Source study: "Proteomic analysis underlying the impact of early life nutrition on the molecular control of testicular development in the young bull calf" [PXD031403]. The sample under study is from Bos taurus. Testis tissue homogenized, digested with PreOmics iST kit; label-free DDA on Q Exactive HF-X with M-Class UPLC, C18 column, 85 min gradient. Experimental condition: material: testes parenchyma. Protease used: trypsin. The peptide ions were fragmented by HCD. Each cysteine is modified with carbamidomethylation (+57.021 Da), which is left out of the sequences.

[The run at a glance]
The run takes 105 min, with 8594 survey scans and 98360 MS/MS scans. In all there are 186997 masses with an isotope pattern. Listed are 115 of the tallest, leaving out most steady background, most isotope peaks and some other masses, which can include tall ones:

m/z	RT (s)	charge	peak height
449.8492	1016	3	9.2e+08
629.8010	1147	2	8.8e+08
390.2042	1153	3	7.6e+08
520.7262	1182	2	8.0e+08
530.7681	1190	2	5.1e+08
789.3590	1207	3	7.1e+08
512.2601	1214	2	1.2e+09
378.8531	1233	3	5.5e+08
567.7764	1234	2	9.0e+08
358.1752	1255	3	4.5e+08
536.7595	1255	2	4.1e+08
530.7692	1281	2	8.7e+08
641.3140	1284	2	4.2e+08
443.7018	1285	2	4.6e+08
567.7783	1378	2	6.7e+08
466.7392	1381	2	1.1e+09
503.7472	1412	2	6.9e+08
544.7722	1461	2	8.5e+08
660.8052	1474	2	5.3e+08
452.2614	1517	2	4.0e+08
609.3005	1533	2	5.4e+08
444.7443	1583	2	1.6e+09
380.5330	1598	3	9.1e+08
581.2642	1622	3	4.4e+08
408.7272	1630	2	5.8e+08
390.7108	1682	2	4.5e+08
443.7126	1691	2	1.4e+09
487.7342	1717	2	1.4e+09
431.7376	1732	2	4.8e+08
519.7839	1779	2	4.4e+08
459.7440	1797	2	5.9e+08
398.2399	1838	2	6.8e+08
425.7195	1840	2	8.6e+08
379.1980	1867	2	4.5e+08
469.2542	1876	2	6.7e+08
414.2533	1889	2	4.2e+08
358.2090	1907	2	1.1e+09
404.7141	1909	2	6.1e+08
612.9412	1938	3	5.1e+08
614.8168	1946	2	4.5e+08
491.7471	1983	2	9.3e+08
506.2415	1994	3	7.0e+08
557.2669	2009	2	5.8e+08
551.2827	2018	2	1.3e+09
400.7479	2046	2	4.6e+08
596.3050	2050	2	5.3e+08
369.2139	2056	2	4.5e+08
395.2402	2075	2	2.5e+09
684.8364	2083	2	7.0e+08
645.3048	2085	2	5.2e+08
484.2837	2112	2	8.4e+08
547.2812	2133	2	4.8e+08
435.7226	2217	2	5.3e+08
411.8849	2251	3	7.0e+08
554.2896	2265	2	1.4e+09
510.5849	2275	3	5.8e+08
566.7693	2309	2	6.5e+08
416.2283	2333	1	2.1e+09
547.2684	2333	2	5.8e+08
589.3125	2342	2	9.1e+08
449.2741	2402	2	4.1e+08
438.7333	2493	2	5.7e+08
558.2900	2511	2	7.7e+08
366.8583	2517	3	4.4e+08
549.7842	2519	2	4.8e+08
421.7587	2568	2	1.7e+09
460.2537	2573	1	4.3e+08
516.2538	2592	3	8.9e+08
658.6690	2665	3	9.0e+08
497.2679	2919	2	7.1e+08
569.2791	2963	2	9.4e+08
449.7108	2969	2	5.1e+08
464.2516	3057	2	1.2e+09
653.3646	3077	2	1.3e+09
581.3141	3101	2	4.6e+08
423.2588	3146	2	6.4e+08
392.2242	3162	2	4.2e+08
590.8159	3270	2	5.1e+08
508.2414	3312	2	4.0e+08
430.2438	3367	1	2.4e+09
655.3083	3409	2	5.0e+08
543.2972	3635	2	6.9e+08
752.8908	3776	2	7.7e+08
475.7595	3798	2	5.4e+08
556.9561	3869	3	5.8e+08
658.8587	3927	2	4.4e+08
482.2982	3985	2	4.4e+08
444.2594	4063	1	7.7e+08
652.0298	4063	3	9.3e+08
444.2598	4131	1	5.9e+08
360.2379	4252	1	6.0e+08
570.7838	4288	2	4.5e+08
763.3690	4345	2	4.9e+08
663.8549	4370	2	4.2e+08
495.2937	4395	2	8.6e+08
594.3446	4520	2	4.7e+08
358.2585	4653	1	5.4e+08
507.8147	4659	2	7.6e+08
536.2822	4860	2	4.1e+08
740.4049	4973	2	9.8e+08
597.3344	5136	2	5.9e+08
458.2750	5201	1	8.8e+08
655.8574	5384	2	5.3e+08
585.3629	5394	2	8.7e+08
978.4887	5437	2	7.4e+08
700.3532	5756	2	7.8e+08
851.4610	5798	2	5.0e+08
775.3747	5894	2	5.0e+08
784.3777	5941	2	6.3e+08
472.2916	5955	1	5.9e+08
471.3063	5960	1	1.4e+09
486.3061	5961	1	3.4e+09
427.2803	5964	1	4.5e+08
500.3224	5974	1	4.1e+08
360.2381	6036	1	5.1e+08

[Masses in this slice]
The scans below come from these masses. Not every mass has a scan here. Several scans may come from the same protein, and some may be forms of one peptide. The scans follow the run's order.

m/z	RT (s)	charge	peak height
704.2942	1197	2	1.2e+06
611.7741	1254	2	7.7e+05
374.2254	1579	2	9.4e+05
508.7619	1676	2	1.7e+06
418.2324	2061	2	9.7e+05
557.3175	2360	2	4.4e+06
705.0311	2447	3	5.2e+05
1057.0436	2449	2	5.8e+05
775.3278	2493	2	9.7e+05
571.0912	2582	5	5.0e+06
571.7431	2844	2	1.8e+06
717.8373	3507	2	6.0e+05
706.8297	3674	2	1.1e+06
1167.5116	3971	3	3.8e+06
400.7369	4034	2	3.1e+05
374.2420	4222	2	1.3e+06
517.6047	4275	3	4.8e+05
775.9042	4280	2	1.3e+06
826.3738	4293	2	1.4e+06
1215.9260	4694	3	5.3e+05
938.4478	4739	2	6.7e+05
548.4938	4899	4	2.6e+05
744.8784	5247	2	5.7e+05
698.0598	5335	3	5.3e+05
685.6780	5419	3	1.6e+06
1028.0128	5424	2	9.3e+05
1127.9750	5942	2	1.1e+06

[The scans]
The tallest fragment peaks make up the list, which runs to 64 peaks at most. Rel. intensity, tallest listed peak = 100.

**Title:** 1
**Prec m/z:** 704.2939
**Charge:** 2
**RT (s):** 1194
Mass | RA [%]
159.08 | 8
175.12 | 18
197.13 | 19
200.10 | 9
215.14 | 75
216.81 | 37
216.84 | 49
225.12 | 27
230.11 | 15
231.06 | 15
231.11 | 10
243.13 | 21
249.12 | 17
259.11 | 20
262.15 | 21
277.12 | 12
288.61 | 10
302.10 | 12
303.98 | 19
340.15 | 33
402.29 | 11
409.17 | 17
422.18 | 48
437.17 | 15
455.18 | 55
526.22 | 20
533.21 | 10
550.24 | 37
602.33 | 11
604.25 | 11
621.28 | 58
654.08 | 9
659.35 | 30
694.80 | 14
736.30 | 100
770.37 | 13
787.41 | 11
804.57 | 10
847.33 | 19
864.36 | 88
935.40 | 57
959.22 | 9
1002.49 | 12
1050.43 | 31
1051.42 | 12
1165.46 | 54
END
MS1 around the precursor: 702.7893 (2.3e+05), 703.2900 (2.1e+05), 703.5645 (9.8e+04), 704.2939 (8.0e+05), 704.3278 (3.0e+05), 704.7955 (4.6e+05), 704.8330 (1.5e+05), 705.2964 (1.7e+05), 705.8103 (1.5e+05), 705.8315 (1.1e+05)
Fragment annotation: y1 = 175.12, y2 = 262.15, y3 = 422.18, y4 = 550.24, y5 = 621.28, y6 = 736.30, y7 = 864.36, y8 = 935.40, y9 = 1050.43, y10 = 1165.46, b2 = 243.13, y4-NH3 = 533.21, y5-NH3 = 604.25, y7-NH3 = 847.33, b2-H2O = 225.12, b3-H2O = 340.15, b4-H2O = 455.18, b5-H2O = 526.22, a2 = 215.14, internal AQ = 200.10, internal DD = 231.06, internal DDA = 302.10
Match: ELDDAQDAQCSR
Conf.: 99%
Lower-ranked matches: nothing close
Likely also present: EFESQQGGGQNVK, charge 2, m/z 704.33; its peaks: b2 = 277.12, y6 = 602.33, y7 = 659.35, y8 = 787.41, y10 = 1002.49

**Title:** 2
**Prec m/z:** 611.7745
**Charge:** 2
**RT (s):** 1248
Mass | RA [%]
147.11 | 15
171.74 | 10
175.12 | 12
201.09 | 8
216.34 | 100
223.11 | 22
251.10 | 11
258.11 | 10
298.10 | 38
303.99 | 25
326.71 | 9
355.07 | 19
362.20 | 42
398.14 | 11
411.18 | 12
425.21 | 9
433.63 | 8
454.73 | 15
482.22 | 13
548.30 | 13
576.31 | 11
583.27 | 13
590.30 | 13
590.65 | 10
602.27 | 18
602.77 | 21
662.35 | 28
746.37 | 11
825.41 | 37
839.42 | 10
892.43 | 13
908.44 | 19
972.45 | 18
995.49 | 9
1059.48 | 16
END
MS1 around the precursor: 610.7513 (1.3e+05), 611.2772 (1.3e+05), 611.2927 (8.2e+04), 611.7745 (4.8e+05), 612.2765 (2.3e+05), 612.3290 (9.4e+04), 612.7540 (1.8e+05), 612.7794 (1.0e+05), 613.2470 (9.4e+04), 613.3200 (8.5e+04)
Fragment annotation: y1 = 147.11, y3 = 362.20, y5 = 548.30, y6 = 662.35, y7 = 825.41, y8 = 972.45, y9 = 1059.48, b2 = 251.10, b3 = 398.14, y8-CH4SO = 908.44, a2 = 223.11, precursor-H2O(2+) = 602.77
Match: YSM(ox)YNSVSQK
Conf.: 99%
Lower-ranked matches: nothing close

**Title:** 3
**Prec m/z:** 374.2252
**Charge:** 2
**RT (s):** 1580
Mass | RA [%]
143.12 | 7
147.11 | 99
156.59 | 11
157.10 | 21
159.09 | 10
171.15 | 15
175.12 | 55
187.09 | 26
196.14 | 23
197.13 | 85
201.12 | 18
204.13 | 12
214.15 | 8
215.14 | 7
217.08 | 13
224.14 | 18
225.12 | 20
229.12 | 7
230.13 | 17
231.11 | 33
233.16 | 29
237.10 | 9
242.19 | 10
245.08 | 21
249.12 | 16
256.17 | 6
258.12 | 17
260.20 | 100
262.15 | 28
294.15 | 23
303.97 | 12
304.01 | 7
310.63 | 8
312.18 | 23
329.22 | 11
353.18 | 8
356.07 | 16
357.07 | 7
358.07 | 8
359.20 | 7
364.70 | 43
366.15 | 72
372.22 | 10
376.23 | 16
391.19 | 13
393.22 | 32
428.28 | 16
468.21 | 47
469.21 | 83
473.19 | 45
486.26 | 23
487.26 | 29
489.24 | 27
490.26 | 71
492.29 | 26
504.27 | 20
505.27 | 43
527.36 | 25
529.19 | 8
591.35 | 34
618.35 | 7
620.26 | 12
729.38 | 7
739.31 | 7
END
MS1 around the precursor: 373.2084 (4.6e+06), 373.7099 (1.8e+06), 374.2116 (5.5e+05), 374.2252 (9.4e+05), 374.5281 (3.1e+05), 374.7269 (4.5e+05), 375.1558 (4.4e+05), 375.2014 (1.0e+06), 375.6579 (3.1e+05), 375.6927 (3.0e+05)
Fragment annotation: y1 = 147.11, y2 = 294.15, y3 = 393.22, y4 = 492.29, y5 = 591.35, b2 = 157.10, b3 = 256.17, y3-CH4SO = 329.22, y4-CH4SO = 428.28, y5-CH4SO = 527.36
Match: GVVVVM(ox)K
Conf.: 99%
Lower-ranked matches: nothing close

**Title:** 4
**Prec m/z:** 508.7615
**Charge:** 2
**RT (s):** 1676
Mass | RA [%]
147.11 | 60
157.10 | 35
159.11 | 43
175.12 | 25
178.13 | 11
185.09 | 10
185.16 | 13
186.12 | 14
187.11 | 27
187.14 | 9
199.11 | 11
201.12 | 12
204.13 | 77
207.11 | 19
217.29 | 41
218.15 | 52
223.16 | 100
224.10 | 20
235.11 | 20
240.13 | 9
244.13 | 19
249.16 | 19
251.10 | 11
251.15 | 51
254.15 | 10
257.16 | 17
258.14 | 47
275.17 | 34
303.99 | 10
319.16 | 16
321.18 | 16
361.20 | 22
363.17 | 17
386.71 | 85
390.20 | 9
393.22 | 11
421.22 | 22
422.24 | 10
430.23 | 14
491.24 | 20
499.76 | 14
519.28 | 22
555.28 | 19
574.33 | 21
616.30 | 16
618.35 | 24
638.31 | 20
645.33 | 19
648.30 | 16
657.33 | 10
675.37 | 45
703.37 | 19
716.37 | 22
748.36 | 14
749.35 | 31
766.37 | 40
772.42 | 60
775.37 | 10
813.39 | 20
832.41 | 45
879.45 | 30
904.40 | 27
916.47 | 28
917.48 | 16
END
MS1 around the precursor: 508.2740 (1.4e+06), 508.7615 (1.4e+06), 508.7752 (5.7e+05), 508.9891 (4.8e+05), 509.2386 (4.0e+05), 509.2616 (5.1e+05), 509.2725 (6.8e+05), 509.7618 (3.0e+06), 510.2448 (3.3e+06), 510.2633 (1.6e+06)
Fragment annotation: y1 = 147.11, y2 = 204.13, y3 = 319.16, y4 = 390.20, y5 = 491.24, y6 = 638.31, y7 = 766.37, y8 = 879.45, b2 = 251.15, b7 = 813.39, y2-H2O = 186.12, y2-NH3 = 187.11, y7-H2O = 748.36, y7-NH3 = 749.35, b3-H2O = 361.20, a2 = 223.16, precursor-H2O(2+) = 499.76
Match: HIQFTADGK
Conf.: 99%
Lower-ranked matches: nothing close

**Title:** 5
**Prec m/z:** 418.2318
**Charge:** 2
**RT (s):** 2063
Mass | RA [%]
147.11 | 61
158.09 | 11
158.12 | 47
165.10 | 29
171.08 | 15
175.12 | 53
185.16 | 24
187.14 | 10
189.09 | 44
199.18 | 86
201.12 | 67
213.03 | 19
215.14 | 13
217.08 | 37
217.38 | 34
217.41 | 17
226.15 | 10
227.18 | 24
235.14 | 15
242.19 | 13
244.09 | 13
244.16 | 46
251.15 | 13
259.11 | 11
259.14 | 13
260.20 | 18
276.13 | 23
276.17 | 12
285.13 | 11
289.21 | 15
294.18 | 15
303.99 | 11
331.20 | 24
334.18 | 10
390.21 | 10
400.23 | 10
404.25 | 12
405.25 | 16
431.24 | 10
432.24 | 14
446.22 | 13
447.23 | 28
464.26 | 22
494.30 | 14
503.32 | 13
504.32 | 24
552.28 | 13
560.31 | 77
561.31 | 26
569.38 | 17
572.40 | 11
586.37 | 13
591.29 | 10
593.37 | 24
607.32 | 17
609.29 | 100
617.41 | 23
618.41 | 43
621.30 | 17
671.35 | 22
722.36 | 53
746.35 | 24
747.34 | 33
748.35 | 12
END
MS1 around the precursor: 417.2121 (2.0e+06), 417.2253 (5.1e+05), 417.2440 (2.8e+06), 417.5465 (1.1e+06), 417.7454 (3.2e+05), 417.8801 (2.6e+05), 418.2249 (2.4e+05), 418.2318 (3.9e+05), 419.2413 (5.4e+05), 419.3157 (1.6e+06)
Fragment annotation: y1 = 147.11, y2 = 244.16, y3 = 331.20, y4 = 446.22, y5 = 609.29, y6 = 722.36, b2 = 227.18, y2-H2O = 226.15, a2 = 199.18
Match: LLYDSPK
Conf.: 99%
Lower-ranked matches: nothing close

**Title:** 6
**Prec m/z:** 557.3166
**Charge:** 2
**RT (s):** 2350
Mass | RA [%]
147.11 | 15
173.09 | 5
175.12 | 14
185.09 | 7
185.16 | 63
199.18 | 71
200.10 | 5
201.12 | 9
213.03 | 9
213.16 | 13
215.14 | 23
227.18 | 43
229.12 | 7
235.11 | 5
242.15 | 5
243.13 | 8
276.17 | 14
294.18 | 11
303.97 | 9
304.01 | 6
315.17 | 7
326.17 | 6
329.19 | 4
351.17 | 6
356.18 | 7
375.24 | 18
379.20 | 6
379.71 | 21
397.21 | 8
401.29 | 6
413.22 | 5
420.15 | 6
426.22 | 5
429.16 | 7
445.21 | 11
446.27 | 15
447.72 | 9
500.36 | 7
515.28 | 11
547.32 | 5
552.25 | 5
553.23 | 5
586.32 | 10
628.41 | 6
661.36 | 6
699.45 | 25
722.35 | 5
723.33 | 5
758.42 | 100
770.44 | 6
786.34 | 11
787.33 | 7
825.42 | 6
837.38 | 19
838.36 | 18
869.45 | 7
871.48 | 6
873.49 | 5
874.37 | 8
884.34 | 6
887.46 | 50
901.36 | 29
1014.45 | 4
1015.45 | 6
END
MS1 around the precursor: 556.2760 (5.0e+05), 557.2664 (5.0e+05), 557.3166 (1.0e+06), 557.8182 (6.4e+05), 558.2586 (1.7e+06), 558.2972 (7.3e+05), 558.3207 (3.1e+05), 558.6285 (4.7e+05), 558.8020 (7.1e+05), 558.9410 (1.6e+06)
Fragment annotation: y1 = 175.12, y2 = 276.17, y3 = 375.24, y4 = 446.27, y5 = 547.32, y6 = 661.36, y7 = 758.42, y7(2+) = 379.71, y8 = 887.46, b2 = 227.18, y8-H2O = 869.45, a2 = 199.18, internal TA = 173.09, internal VT = 201.12, internal IE-CO = 215.14, internal IE = 243.13
Match: LIEPNTAVTR
Conf.: 99%
Lower-ranked matches: nothing close
Likely also present: VLDSFSNGM(ox)K, charge 2, m/z 557.27; its peaks: y1 = 147.11, b2 = 213.16, y3 = 351.17, y5 = 552.25, y7 = 786.34, y9 = 1014.45

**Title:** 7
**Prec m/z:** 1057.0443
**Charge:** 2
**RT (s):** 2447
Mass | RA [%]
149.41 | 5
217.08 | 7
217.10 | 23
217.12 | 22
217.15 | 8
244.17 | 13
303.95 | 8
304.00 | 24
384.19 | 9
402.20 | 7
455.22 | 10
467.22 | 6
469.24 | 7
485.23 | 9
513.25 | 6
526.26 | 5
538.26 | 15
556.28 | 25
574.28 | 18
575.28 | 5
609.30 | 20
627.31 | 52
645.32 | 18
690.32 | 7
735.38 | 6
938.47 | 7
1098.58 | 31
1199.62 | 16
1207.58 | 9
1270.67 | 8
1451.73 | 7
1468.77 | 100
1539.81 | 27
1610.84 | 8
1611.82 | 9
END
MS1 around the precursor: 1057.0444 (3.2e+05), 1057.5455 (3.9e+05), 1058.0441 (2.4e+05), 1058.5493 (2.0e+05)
Fragment annotation: y2 = 244.17, y11 = 1098.58, y12 = 1199.62, y13 = 1270.67, y15 = 1468.77, y16 = 1539.81, y17 = 1610.84, b5 = 402.20, b7 = 574.28, b8 = 645.32, y15-NH3 = 1451.73, b5-H2O = 384.19, b6-H2O = 485.23, b7-H2O = 556.28, b8-H2O = 627.31, internal ES = 217.08
Match: TAATGTAAPTATPAAQESGTIPK
Conf.: 90%
Lower-ranked matches: nothing close

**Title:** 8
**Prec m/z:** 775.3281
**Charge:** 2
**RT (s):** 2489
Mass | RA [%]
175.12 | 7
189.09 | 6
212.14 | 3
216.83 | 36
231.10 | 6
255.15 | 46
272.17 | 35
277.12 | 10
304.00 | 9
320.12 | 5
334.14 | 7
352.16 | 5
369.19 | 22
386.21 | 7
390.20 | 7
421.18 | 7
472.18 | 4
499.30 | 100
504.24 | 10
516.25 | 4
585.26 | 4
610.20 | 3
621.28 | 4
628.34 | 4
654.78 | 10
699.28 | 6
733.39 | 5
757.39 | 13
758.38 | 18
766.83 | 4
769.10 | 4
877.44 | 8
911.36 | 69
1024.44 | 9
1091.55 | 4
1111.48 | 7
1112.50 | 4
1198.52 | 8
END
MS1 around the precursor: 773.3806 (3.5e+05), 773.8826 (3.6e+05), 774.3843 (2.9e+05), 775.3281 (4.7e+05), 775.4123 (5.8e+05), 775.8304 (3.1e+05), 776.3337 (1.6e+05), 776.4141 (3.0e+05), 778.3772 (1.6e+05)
Fragment annotation: y3 = 421.18, y5 = 699.28, y7 = 911.36, y8 = 1024.44, y9 = 1111.48, y10 = 1198.52, b2 = 189.09, b3-H2O = 334.14, b6-H2O = 621.28
Match: STYSSLPDDYNCK
Conf.: 99%
Lower-ranked matches: nothing close

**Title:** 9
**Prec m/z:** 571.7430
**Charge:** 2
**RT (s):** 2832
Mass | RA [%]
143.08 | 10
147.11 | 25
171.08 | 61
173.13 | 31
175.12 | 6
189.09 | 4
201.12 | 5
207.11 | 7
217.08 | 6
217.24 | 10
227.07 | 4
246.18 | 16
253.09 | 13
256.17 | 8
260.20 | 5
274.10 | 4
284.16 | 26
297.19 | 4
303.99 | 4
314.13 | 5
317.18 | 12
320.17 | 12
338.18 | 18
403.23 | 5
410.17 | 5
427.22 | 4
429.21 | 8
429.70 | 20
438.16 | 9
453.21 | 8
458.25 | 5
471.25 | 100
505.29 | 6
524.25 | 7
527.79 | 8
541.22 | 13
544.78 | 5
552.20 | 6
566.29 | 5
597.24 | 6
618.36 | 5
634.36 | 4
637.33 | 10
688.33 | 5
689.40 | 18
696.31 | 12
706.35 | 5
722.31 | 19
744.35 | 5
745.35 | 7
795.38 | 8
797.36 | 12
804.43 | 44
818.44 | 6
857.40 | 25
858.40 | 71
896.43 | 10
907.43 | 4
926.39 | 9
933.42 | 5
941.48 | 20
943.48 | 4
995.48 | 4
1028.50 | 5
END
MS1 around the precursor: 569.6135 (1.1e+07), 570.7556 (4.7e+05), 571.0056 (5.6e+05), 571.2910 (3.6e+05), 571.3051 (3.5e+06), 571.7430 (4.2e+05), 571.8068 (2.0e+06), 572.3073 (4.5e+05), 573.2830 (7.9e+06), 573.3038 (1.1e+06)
Fragment annotation: none made
Match: unassigned

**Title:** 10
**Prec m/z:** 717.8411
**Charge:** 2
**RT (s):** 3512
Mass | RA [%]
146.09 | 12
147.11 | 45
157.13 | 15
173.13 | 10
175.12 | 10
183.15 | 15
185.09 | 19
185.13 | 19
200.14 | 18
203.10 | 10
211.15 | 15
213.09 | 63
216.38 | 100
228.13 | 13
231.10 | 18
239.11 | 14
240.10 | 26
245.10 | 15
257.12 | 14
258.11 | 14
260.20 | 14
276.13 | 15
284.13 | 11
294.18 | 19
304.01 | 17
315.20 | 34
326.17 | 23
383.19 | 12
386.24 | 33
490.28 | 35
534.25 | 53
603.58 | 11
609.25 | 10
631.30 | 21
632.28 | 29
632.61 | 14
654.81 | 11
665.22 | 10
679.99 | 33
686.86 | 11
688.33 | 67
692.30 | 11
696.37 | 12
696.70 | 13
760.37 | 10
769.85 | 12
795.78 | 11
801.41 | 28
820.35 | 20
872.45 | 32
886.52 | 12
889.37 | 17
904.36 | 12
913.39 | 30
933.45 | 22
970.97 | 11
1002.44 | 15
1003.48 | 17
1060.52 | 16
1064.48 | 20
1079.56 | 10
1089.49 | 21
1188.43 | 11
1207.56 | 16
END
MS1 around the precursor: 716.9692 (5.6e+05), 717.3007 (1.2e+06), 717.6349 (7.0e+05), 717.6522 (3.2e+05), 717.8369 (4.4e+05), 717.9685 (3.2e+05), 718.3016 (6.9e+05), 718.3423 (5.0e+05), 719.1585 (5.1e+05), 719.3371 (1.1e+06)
Fragment annotation: y1 = 175.12, y5 = 692.30, y6 = 820.35, y7 = 933.45, y8 = 1064.48, b2 = 258.11, b2-H2O = 240.10
Match: EQIMLQMEQER
Conf.: 90%
Lower-ranked matches: nothing close

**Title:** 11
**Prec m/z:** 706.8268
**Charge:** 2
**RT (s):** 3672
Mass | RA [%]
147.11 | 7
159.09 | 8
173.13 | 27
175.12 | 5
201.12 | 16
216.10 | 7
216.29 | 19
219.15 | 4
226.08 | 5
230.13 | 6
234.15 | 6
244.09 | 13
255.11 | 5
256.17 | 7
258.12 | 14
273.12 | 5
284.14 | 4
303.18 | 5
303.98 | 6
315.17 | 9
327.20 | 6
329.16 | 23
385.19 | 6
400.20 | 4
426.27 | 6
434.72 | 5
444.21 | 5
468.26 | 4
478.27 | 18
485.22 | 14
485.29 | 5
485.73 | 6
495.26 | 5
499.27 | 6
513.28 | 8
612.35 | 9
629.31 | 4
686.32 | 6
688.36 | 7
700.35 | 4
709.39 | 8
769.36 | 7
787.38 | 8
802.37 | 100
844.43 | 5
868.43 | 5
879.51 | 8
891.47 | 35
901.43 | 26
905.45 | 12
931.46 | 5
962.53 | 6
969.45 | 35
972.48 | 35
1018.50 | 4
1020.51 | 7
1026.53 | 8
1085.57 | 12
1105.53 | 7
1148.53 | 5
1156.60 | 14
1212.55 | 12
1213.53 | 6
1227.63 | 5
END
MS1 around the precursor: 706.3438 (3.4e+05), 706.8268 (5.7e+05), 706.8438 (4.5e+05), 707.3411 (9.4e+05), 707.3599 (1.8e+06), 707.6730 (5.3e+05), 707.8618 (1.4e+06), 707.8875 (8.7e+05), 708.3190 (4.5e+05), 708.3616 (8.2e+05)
Fragment annotation: y1 = 147.11, y2 = 234.15, y6 = 686.32, y8 = 969.45, y10 = 1212.55, b2 = 201.12, b3 = 315.17, b4 = 444.21, y8-CH4SO = 905.45, y10-CH4SO = 1148.53, a2 = 173.13, internal PWT = 385.19, immonium W = 159.09
Match: TVNEPWTM(ox)GFSK
Conf.: 99%
Lower-ranked matches: nothing close
Likely also present: HTFSGVASVESSSGEAFHVGK, charge 3, m/z 707.34; its peaks: b6 = 629.31, b7 = 700.35, b8 = 787.38, y8 = 844.43, y10 = 1018.50, y11 = 1105.53

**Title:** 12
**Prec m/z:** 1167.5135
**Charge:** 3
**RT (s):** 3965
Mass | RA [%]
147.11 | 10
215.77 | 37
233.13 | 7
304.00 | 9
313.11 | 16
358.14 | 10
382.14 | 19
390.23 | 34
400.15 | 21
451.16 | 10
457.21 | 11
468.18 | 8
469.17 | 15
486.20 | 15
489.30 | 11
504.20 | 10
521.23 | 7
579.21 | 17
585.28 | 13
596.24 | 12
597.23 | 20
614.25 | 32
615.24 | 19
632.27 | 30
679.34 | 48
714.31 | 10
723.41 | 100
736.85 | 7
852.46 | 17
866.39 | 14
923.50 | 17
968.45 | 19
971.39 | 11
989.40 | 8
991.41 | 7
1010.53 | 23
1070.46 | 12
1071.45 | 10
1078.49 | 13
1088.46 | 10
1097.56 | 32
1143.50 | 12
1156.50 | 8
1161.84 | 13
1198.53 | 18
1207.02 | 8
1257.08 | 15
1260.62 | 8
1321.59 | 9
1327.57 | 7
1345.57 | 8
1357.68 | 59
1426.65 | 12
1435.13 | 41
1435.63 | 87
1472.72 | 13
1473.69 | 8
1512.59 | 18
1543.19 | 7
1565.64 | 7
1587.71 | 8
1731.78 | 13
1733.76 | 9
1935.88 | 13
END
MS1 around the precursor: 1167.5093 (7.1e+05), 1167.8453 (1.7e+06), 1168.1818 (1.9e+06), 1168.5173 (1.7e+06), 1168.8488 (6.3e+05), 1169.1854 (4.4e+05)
Fragment annotation: y1 = 147.11, y4 = 390.23, y5 = 489.30, y7 = 723.41, y8 = 852.46, y9 = 923.50, y10 = 1010.53, y11 = 1097.56, y12 = 1260.62, y13 = 1357.68, y13(2+) = 679.34, y14 = 1472.72, y14(2+) = 736.85, y15 = 1587.71, y17 = 1731.78, y17(2+) = 866.39, y19 = 1935.88, y19(2+) = 968.45, y21(2+) = 1078.49, y23(2+) = 1207.02, y27(2+) = 1435.13, b6 = 504.20, b7 = 632.27, b10 = 989.40, b11 = 1088.46, b13 = 1345.57, b15 = 1565.64, y27-NH3(2+) = 1426.65, b4-NH3 = 313.11, b5-NH3 = 400.15, b6-H2O = 486.20, b7-H2O = 614.25, b7-NH3 = 615.24, b10-H2O = 971.39, b11-H2O = 1070.46, b11-NH3 = 1071.45, b12-H2O = 1198.53, b13-H2O = 1327.57, precursor-NH3(3+) = 1161.84, internal PME = 358.14, internal PMEV = 457.21, internal PMEVQE = 714.31, y27(2+) 13C = 1435.63
Match: QGSGSSQPMEVQEGYGFGSDDPYSSAEPHVSGVK
Conf.: 99%
Lower-ranked matches: nothing close

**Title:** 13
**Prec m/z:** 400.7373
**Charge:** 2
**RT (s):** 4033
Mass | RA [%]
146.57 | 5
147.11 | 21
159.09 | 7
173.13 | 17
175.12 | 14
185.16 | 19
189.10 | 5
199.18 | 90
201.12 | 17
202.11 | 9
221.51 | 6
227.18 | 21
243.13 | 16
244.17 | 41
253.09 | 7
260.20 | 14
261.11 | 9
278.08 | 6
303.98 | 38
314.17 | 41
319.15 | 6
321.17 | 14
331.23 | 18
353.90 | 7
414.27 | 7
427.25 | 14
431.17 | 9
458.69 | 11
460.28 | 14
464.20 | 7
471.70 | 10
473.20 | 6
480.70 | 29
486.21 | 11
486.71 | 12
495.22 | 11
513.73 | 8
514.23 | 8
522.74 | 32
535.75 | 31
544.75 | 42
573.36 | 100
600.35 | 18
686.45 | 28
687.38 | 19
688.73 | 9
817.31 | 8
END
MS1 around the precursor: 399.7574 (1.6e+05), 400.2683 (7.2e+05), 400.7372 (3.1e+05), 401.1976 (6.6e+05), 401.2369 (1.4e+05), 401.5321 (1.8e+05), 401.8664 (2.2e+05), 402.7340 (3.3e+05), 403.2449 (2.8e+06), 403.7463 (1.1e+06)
Fragment annotation: y1 = 147.11, y2 = 244.17, y4 = 414.27, y5 = 600.35, y6 = 687.38, b2 = 201.12, a2 = 173.13, immonium W = 159.09
Match: LSWGLPK
Conf.: 95%
Lower-ranked matches: nothing close

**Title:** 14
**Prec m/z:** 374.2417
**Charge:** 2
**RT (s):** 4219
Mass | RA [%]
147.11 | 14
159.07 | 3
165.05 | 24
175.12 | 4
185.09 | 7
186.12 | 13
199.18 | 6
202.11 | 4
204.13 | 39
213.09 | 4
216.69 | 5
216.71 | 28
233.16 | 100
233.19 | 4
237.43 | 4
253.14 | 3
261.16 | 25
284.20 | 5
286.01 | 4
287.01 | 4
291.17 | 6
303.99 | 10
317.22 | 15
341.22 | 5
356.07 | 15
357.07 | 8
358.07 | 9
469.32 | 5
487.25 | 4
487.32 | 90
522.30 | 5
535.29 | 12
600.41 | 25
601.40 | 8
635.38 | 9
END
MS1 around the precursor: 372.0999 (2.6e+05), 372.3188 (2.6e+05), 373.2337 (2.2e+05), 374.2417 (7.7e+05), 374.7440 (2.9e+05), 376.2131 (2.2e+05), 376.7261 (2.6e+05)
Fragment annotation: y1 = 147.11, y2 = 204.13, y3 = 317.22, y5 = 487.32, y6 = 600.41, b2 = 261.16, y2-H2O = 186.12, a2 = 233.16, internal LIG = 284.20, internal IGLG = 341.22
Match: FLIGLGK
Conf.: 80%
Lower-ranked matches: nothing close

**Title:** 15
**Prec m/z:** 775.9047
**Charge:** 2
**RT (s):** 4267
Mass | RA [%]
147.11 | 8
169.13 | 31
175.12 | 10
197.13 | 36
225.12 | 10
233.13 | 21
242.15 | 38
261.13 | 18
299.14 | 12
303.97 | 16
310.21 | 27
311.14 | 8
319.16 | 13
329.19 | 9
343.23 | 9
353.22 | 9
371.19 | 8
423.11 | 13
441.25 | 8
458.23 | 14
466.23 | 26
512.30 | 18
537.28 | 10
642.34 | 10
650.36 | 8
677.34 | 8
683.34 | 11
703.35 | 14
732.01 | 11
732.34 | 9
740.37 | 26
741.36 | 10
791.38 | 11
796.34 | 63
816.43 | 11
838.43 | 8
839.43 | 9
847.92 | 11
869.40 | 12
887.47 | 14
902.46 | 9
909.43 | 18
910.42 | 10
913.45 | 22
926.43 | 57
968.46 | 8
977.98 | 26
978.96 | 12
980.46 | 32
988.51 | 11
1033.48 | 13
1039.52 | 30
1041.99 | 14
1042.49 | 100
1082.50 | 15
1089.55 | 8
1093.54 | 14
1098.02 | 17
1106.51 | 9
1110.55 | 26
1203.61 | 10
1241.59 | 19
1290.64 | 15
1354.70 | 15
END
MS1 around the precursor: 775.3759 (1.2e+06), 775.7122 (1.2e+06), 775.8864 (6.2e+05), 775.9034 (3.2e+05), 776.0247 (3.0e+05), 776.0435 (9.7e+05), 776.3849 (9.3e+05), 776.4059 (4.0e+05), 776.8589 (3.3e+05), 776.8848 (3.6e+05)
Fragment annotation: y1 = 175.12, y3 = 329.19, y7 = 683.34, y8 = 740.37, y9 = 869.40, y10 = 926.43, y11 = 1039.52, y12 = 1110.55, y13 = 1241.59, y14 = 1354.70, b2 = 197.13, b3 = 310.21, b4 = 441.25, b5 = 512.30, y12-NH3 = 1093.54, a2 = 169.13, internal ALG = 242.15, internal ALGE = 371.19
Match: PVLMALGEGPGAEGPR
Conf.: 99%
Lower-ranked matches: nothing close

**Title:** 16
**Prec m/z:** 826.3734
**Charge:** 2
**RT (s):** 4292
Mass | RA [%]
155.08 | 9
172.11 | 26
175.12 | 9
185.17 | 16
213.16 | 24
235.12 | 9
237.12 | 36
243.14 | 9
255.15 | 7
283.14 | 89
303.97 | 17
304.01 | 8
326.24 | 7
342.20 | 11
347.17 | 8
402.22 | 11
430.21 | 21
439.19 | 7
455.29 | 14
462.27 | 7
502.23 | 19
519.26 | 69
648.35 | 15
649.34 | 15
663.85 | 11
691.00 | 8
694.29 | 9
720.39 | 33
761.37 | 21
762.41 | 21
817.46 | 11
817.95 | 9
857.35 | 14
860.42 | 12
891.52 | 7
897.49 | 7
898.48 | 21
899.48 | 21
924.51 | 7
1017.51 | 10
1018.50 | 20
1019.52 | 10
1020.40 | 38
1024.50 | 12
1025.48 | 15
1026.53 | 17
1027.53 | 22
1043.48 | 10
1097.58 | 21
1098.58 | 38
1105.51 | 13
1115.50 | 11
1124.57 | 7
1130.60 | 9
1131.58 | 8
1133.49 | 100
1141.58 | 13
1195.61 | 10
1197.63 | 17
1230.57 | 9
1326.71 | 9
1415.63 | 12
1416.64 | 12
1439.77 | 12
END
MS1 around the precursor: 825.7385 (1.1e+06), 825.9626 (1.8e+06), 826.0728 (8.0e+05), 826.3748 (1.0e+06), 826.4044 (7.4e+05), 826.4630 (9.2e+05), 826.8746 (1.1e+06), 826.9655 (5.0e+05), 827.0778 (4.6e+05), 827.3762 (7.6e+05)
Fragment annotation: y2 = 237.12, y5 = 519.26, b7 = 694.29, b8 = 857.35, b9 = 1020.40, b10 = 1133.49, b13 = 1415.63, y3-H2O = 347.17, y5-NH3 = 502.23, internal PGQ = 283.14, internal PGQF = 430.21, internal PHSYYL = 761.37, b13 13C = 1416.64
Match: AGEDPHSYYLPGQFA
Conf.: 90%
Lower-ranked matches: nothing close

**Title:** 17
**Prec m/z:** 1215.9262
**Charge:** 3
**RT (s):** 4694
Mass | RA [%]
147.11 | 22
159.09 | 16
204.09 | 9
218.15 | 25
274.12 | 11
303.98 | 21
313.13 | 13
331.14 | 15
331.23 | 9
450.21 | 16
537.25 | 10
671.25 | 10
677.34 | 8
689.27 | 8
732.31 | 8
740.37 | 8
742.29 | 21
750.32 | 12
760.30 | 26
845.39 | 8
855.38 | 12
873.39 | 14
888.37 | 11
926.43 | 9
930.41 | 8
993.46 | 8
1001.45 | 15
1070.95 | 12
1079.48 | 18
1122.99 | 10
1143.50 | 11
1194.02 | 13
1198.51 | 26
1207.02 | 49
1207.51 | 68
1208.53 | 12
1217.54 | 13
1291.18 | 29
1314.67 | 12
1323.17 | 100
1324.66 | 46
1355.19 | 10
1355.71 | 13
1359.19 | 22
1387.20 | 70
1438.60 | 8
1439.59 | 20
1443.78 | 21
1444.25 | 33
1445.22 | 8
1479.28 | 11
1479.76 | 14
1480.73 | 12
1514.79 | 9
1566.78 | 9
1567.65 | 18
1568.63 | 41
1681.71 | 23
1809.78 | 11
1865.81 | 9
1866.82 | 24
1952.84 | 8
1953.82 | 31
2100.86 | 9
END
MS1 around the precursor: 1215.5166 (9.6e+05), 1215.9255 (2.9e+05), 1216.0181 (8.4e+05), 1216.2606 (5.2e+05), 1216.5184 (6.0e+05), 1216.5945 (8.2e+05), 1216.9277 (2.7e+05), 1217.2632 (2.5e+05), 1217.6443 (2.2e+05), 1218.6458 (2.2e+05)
Fragment annotation: y8 = 740.37, y10 = 926.43, y16 = 1566.78, y27(2+) = 1323.17, y29(2+) = 1387.20, y31(2+) = 1479.28, y32(2+) = 1514.79, b6 = 689.27, b7 = 760.30, b8 = 873.39, b9 = 930.41, b10 = 1001.45, y14-NH3(2+) = 677.34, y27-CH4SO(2+) = 1291.18, y27-NH3(2+) = 1314.67, b6-H2O = 671.25, b7-H2O = 742.29, b8-H2O = 855.38, b29-NH3(2+) = 1445.22, a7 = 732.31, a8 = 845.39
Match: EEETEAAIGAPPAATEGPETKPVLM(ox)ALGEGPGAEGPR
Conf.: 90%
Lower-ranked matches: nothing close

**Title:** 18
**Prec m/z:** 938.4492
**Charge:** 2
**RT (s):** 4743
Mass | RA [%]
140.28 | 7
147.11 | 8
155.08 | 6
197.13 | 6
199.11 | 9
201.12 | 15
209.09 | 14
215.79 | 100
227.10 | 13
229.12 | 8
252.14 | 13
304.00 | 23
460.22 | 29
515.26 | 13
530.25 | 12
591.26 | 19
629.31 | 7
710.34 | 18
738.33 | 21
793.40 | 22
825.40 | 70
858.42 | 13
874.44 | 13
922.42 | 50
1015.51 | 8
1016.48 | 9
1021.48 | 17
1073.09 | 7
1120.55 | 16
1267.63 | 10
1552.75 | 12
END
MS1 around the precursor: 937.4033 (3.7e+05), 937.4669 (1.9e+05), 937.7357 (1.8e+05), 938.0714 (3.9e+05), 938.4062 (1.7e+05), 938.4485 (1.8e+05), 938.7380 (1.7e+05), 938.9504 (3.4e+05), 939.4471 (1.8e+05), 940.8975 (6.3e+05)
Fragment annotation: y1 = 147.11, y6 = 710.34, y8 = 922.42, y9 = 1021.48, y10 = 1120.55, y14 = 1552.75, y15(2+) = 825.40, b2 = 227.10, b12 = 1267.63, y8-CH4SO = 858.42, y15-CH4SO(2+) = 793.40, b2-H2O = 209.09, b5-H2O = 460.22, b6-H2O = 591.26, b7-H2O = 738.33, a2 = 199.11, internal PG = 155.08, internal VP = 197.13, internal TV = 201.12, internal PPG = 252.14, internal PPGMF = 530.25, internal PPGMFV = 629.31
Match: EPPPGMFVVPDTVDM(ox)TK
Conf.: 99%
Lower-ranked matches: nothing close

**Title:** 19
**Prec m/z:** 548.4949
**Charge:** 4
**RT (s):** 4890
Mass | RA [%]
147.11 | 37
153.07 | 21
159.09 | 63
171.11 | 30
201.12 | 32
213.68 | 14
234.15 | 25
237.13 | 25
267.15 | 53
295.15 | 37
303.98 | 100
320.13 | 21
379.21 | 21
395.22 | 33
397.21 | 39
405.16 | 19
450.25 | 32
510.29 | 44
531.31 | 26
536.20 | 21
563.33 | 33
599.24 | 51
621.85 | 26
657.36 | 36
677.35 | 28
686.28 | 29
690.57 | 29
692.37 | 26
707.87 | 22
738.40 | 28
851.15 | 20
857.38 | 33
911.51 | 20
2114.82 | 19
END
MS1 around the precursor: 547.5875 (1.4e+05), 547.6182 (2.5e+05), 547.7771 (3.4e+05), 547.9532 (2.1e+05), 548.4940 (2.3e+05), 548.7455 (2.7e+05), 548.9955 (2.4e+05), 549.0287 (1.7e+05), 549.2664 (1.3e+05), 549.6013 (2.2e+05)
Fragment annotation: none made
Match: no peptide assigned

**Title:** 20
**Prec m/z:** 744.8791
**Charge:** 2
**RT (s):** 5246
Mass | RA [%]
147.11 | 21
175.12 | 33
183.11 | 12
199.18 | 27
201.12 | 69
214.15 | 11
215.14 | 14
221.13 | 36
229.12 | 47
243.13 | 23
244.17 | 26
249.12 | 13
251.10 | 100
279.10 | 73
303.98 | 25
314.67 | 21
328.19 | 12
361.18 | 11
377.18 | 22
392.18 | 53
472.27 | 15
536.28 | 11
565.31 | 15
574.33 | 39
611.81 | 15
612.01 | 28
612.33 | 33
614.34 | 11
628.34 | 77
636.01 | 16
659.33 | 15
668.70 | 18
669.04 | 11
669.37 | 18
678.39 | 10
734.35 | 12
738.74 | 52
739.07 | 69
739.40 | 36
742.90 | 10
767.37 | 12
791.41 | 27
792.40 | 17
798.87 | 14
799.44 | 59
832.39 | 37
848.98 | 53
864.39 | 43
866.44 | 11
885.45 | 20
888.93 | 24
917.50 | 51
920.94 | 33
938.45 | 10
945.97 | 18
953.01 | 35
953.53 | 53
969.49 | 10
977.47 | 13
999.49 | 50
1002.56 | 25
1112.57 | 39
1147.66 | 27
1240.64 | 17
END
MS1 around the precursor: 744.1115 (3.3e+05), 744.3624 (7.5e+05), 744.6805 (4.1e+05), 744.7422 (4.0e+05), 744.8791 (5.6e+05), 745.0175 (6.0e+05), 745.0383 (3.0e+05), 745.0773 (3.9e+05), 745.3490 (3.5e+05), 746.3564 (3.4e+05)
Fragment annotation: y1 = 175.12, y5 = 669.37, y7 = 885.45, y8 = 999.49, y9 = 1112.57, y10 = 1240.64, b2 = 249.12, b3 = 377.18, y10-H2O(2+) = 611.81, a2 = 221.13
Match: TFQINSEYFALR
Conf.: 90%
Lower-ranked matches: nothing close

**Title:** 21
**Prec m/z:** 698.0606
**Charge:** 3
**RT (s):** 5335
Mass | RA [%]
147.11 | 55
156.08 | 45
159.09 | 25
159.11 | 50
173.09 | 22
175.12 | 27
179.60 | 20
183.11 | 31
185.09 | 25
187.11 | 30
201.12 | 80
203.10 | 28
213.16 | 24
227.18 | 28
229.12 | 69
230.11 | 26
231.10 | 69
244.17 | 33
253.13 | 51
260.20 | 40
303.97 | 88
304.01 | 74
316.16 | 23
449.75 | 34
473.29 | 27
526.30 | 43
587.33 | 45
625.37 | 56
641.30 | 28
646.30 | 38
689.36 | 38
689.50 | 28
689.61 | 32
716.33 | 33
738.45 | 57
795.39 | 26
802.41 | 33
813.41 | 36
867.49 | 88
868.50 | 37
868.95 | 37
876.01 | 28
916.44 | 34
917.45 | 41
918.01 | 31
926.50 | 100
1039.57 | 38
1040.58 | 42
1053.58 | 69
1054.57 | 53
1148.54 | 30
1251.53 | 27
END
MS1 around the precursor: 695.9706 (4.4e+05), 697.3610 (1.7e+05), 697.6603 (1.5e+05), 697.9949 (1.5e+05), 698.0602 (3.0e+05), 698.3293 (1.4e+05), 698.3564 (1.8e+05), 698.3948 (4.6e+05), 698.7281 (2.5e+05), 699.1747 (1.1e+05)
Fragment annotation: y1 = 147.11, y2 = 260.20, y4 = 526.30, y5 = 625.37, y6 = 738.45, y7 = 867.49, y9 = 1053.58, b2 = 231.10, b7 = 813.41, b8 = 926.50, b9 = 1039.57, b7-H2O = 795.39, a2 = 203.10, b9 13C = 1040.58
Match: TELPRDTLLSVEIVHELK
Conf.: 99%
Lower-ranked matches: nothing close

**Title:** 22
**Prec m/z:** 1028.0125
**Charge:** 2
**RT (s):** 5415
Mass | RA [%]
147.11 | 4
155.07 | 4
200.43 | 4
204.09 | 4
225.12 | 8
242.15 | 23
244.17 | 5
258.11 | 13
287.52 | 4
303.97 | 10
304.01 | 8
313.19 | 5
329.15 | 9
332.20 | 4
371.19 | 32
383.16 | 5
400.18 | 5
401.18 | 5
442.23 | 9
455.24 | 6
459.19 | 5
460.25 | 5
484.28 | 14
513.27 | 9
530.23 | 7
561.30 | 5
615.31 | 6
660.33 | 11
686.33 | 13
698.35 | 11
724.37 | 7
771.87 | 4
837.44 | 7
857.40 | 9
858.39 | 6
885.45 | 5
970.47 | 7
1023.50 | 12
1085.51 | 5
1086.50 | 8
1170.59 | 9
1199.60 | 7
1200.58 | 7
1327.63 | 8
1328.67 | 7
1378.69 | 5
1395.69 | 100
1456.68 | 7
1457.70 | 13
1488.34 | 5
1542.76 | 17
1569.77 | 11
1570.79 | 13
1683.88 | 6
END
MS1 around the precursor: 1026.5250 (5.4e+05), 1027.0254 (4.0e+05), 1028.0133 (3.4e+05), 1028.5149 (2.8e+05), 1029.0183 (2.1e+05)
Fragment annotation: y1 = 147.11, y3 = 332.20, y4 = 460.25, y5 = 561.30, y6 = 724.37, y7 = 837.44, y9 = 1023.50, y10 = 1170.59, y13 = 1395.69, y13(2+) = 698.35, y14 = 1542.76, y14(2+) = 771.87, b3 = 313.19, b4 = 442.23, b5 = 513.27, b6 = 660.33, b9 = 885.45, y13-NH3 = 1378.69, b12-H2O = 1200.58, internal LQ = 242.15, internal QE = 258.11, internal QEA = 329.15, internal LQE = 371.19
Match: ALQEAFPGAFGELYTQNAK
Conf.: 99%
Lower-ranked matches: nothing close

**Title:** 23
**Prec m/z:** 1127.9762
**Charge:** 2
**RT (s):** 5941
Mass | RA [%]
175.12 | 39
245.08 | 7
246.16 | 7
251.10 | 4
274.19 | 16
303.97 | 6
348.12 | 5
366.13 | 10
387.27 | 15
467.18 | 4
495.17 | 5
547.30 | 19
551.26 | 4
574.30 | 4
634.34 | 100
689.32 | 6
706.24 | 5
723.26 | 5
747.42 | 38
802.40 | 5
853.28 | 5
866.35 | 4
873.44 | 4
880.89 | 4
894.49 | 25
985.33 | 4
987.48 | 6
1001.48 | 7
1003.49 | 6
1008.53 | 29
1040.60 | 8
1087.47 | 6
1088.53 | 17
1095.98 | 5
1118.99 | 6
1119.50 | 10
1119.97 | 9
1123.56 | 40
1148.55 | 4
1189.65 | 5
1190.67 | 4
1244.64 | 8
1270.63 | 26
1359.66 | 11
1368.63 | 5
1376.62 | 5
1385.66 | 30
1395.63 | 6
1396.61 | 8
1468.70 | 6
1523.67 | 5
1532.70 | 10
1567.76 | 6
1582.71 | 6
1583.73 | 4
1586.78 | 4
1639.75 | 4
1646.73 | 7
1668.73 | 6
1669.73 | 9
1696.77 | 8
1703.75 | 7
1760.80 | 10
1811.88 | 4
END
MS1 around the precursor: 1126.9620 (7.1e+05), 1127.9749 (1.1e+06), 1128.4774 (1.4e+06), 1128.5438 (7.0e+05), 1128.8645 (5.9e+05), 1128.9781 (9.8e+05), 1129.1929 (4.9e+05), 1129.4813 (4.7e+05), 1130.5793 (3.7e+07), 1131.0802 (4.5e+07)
Fragment annotation: y1 = 175.12, y2 = 274.19, y3 = 387.27, y4 = 547.30, y5 = 634.34, y6 = 747.42, y7 = 894.49, y8 = 1008.53, y9 = 1123.56, y10 = 1270.63, y11 = 1385.66, y12 = 1532.70, y13 = 1646.73, y14 = 1703.75, y15 = 1760.80, y15(2+) = 880.89, b2 = 251.10, b3 = 366.13, b4 = 495.17, b7 = 723.26, b9 = 985.33, y11-NH3 = 1368.63, y12-CH4SO = 1468.70, y14-CH4SO = 1639.75, y15-CH4SO = 1696.77, b3-H2O = 348.12, b7-NH3 = 706.24, b8-NH3 = 853.28, a4 = 467.18, internal DE = 245.08
Match: YSDEGGNM(ox)DFDNFISCLVR
Conf.: 99%
Lower-ranked matches: nothing close

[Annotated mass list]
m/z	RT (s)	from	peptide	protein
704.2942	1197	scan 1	ELDDAQDAQCSR	RARRES2
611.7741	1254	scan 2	YSM(ox)YNSVSQK	CMTR1
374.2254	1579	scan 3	GVVVVM(ox)K	RPL28
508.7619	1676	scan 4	HIQFTADGK	APAF1
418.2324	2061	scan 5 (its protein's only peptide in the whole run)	LLYDSPK	MAPKAPK3 (rests on one peptide)
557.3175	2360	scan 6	LIEPNTAVTR	HOGA1
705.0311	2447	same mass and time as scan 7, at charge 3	TAATGTAAPTATPAAQESGTIPK	AGPS
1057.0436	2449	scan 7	TAATGTAAPTATPAAQESGTIPK	AGPS
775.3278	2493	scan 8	STYSSLPDDYNCK	MRPL42
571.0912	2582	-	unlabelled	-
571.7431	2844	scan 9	unlabelled	-
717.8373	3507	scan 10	EQIMLQMEQER	MAP7D2
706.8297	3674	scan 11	TVNEPWTM(ox)GFSK	CMTR1
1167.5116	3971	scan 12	QGSGSSQPMEVQEGYGFGSDDPYSSAEPHVSGVK	TRIM28
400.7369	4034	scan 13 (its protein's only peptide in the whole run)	LSWGLPK	CHL1 (rests on one peptide)
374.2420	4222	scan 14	FLIGLGK (uncertain)	CMTR1, if the peptide is right
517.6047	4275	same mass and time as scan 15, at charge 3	PVLMALGEGPGAEGPR	TRIM28
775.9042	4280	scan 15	PVLMALGEGPGAEGPR	TRIM28
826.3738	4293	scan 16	AGEDPHSYYLPGQFA	RARRES2
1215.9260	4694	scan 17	EEETEAAIGAPPAATEGPETKPVLM(ox)ALGEGPGAEGPR	TRIM28
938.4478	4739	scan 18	EPPPGMFVVPDTVDM(ox)TK	UBE2Z
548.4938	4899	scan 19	unlabelled	-
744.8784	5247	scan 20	TFQINSEYFALR	NOL9
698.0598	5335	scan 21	TELPRDTLLSVEIVHELK	CMTR1
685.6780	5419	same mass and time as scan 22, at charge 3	ALQEAFPGAFGELYTQNAK	GPC1
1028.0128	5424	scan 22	ALQEAFPGAFGELYTQNAK	GPC1
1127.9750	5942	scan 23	YSDEGGNM(ox)DFDNFISCLVR	CAPNS1

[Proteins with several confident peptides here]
- Scans 1 and 16: 2 peptides of Retinoic acid receptor responder protein 2 (RARRES2, Q29RS5). These scans cover residues 126-137 and 141-155 of its 162 residues.
- Scans 2, 11 and 21: 3 peptides of Cap-specific mRNA (nucleoside-2'-O-)-methyltransferase 1 (CMTR1, A2VE39). These scans cover residues 84-93, 629-646 and 753-764 of its 835 residues. Scan 14 may belong here too.
- Scans 12, 15 and 17: 3 peptides of Transcription intermediary factor 1-beta (TRIM28, E1BJG5). These scans cover residues 439-472 and 558-594 of its 838 residues.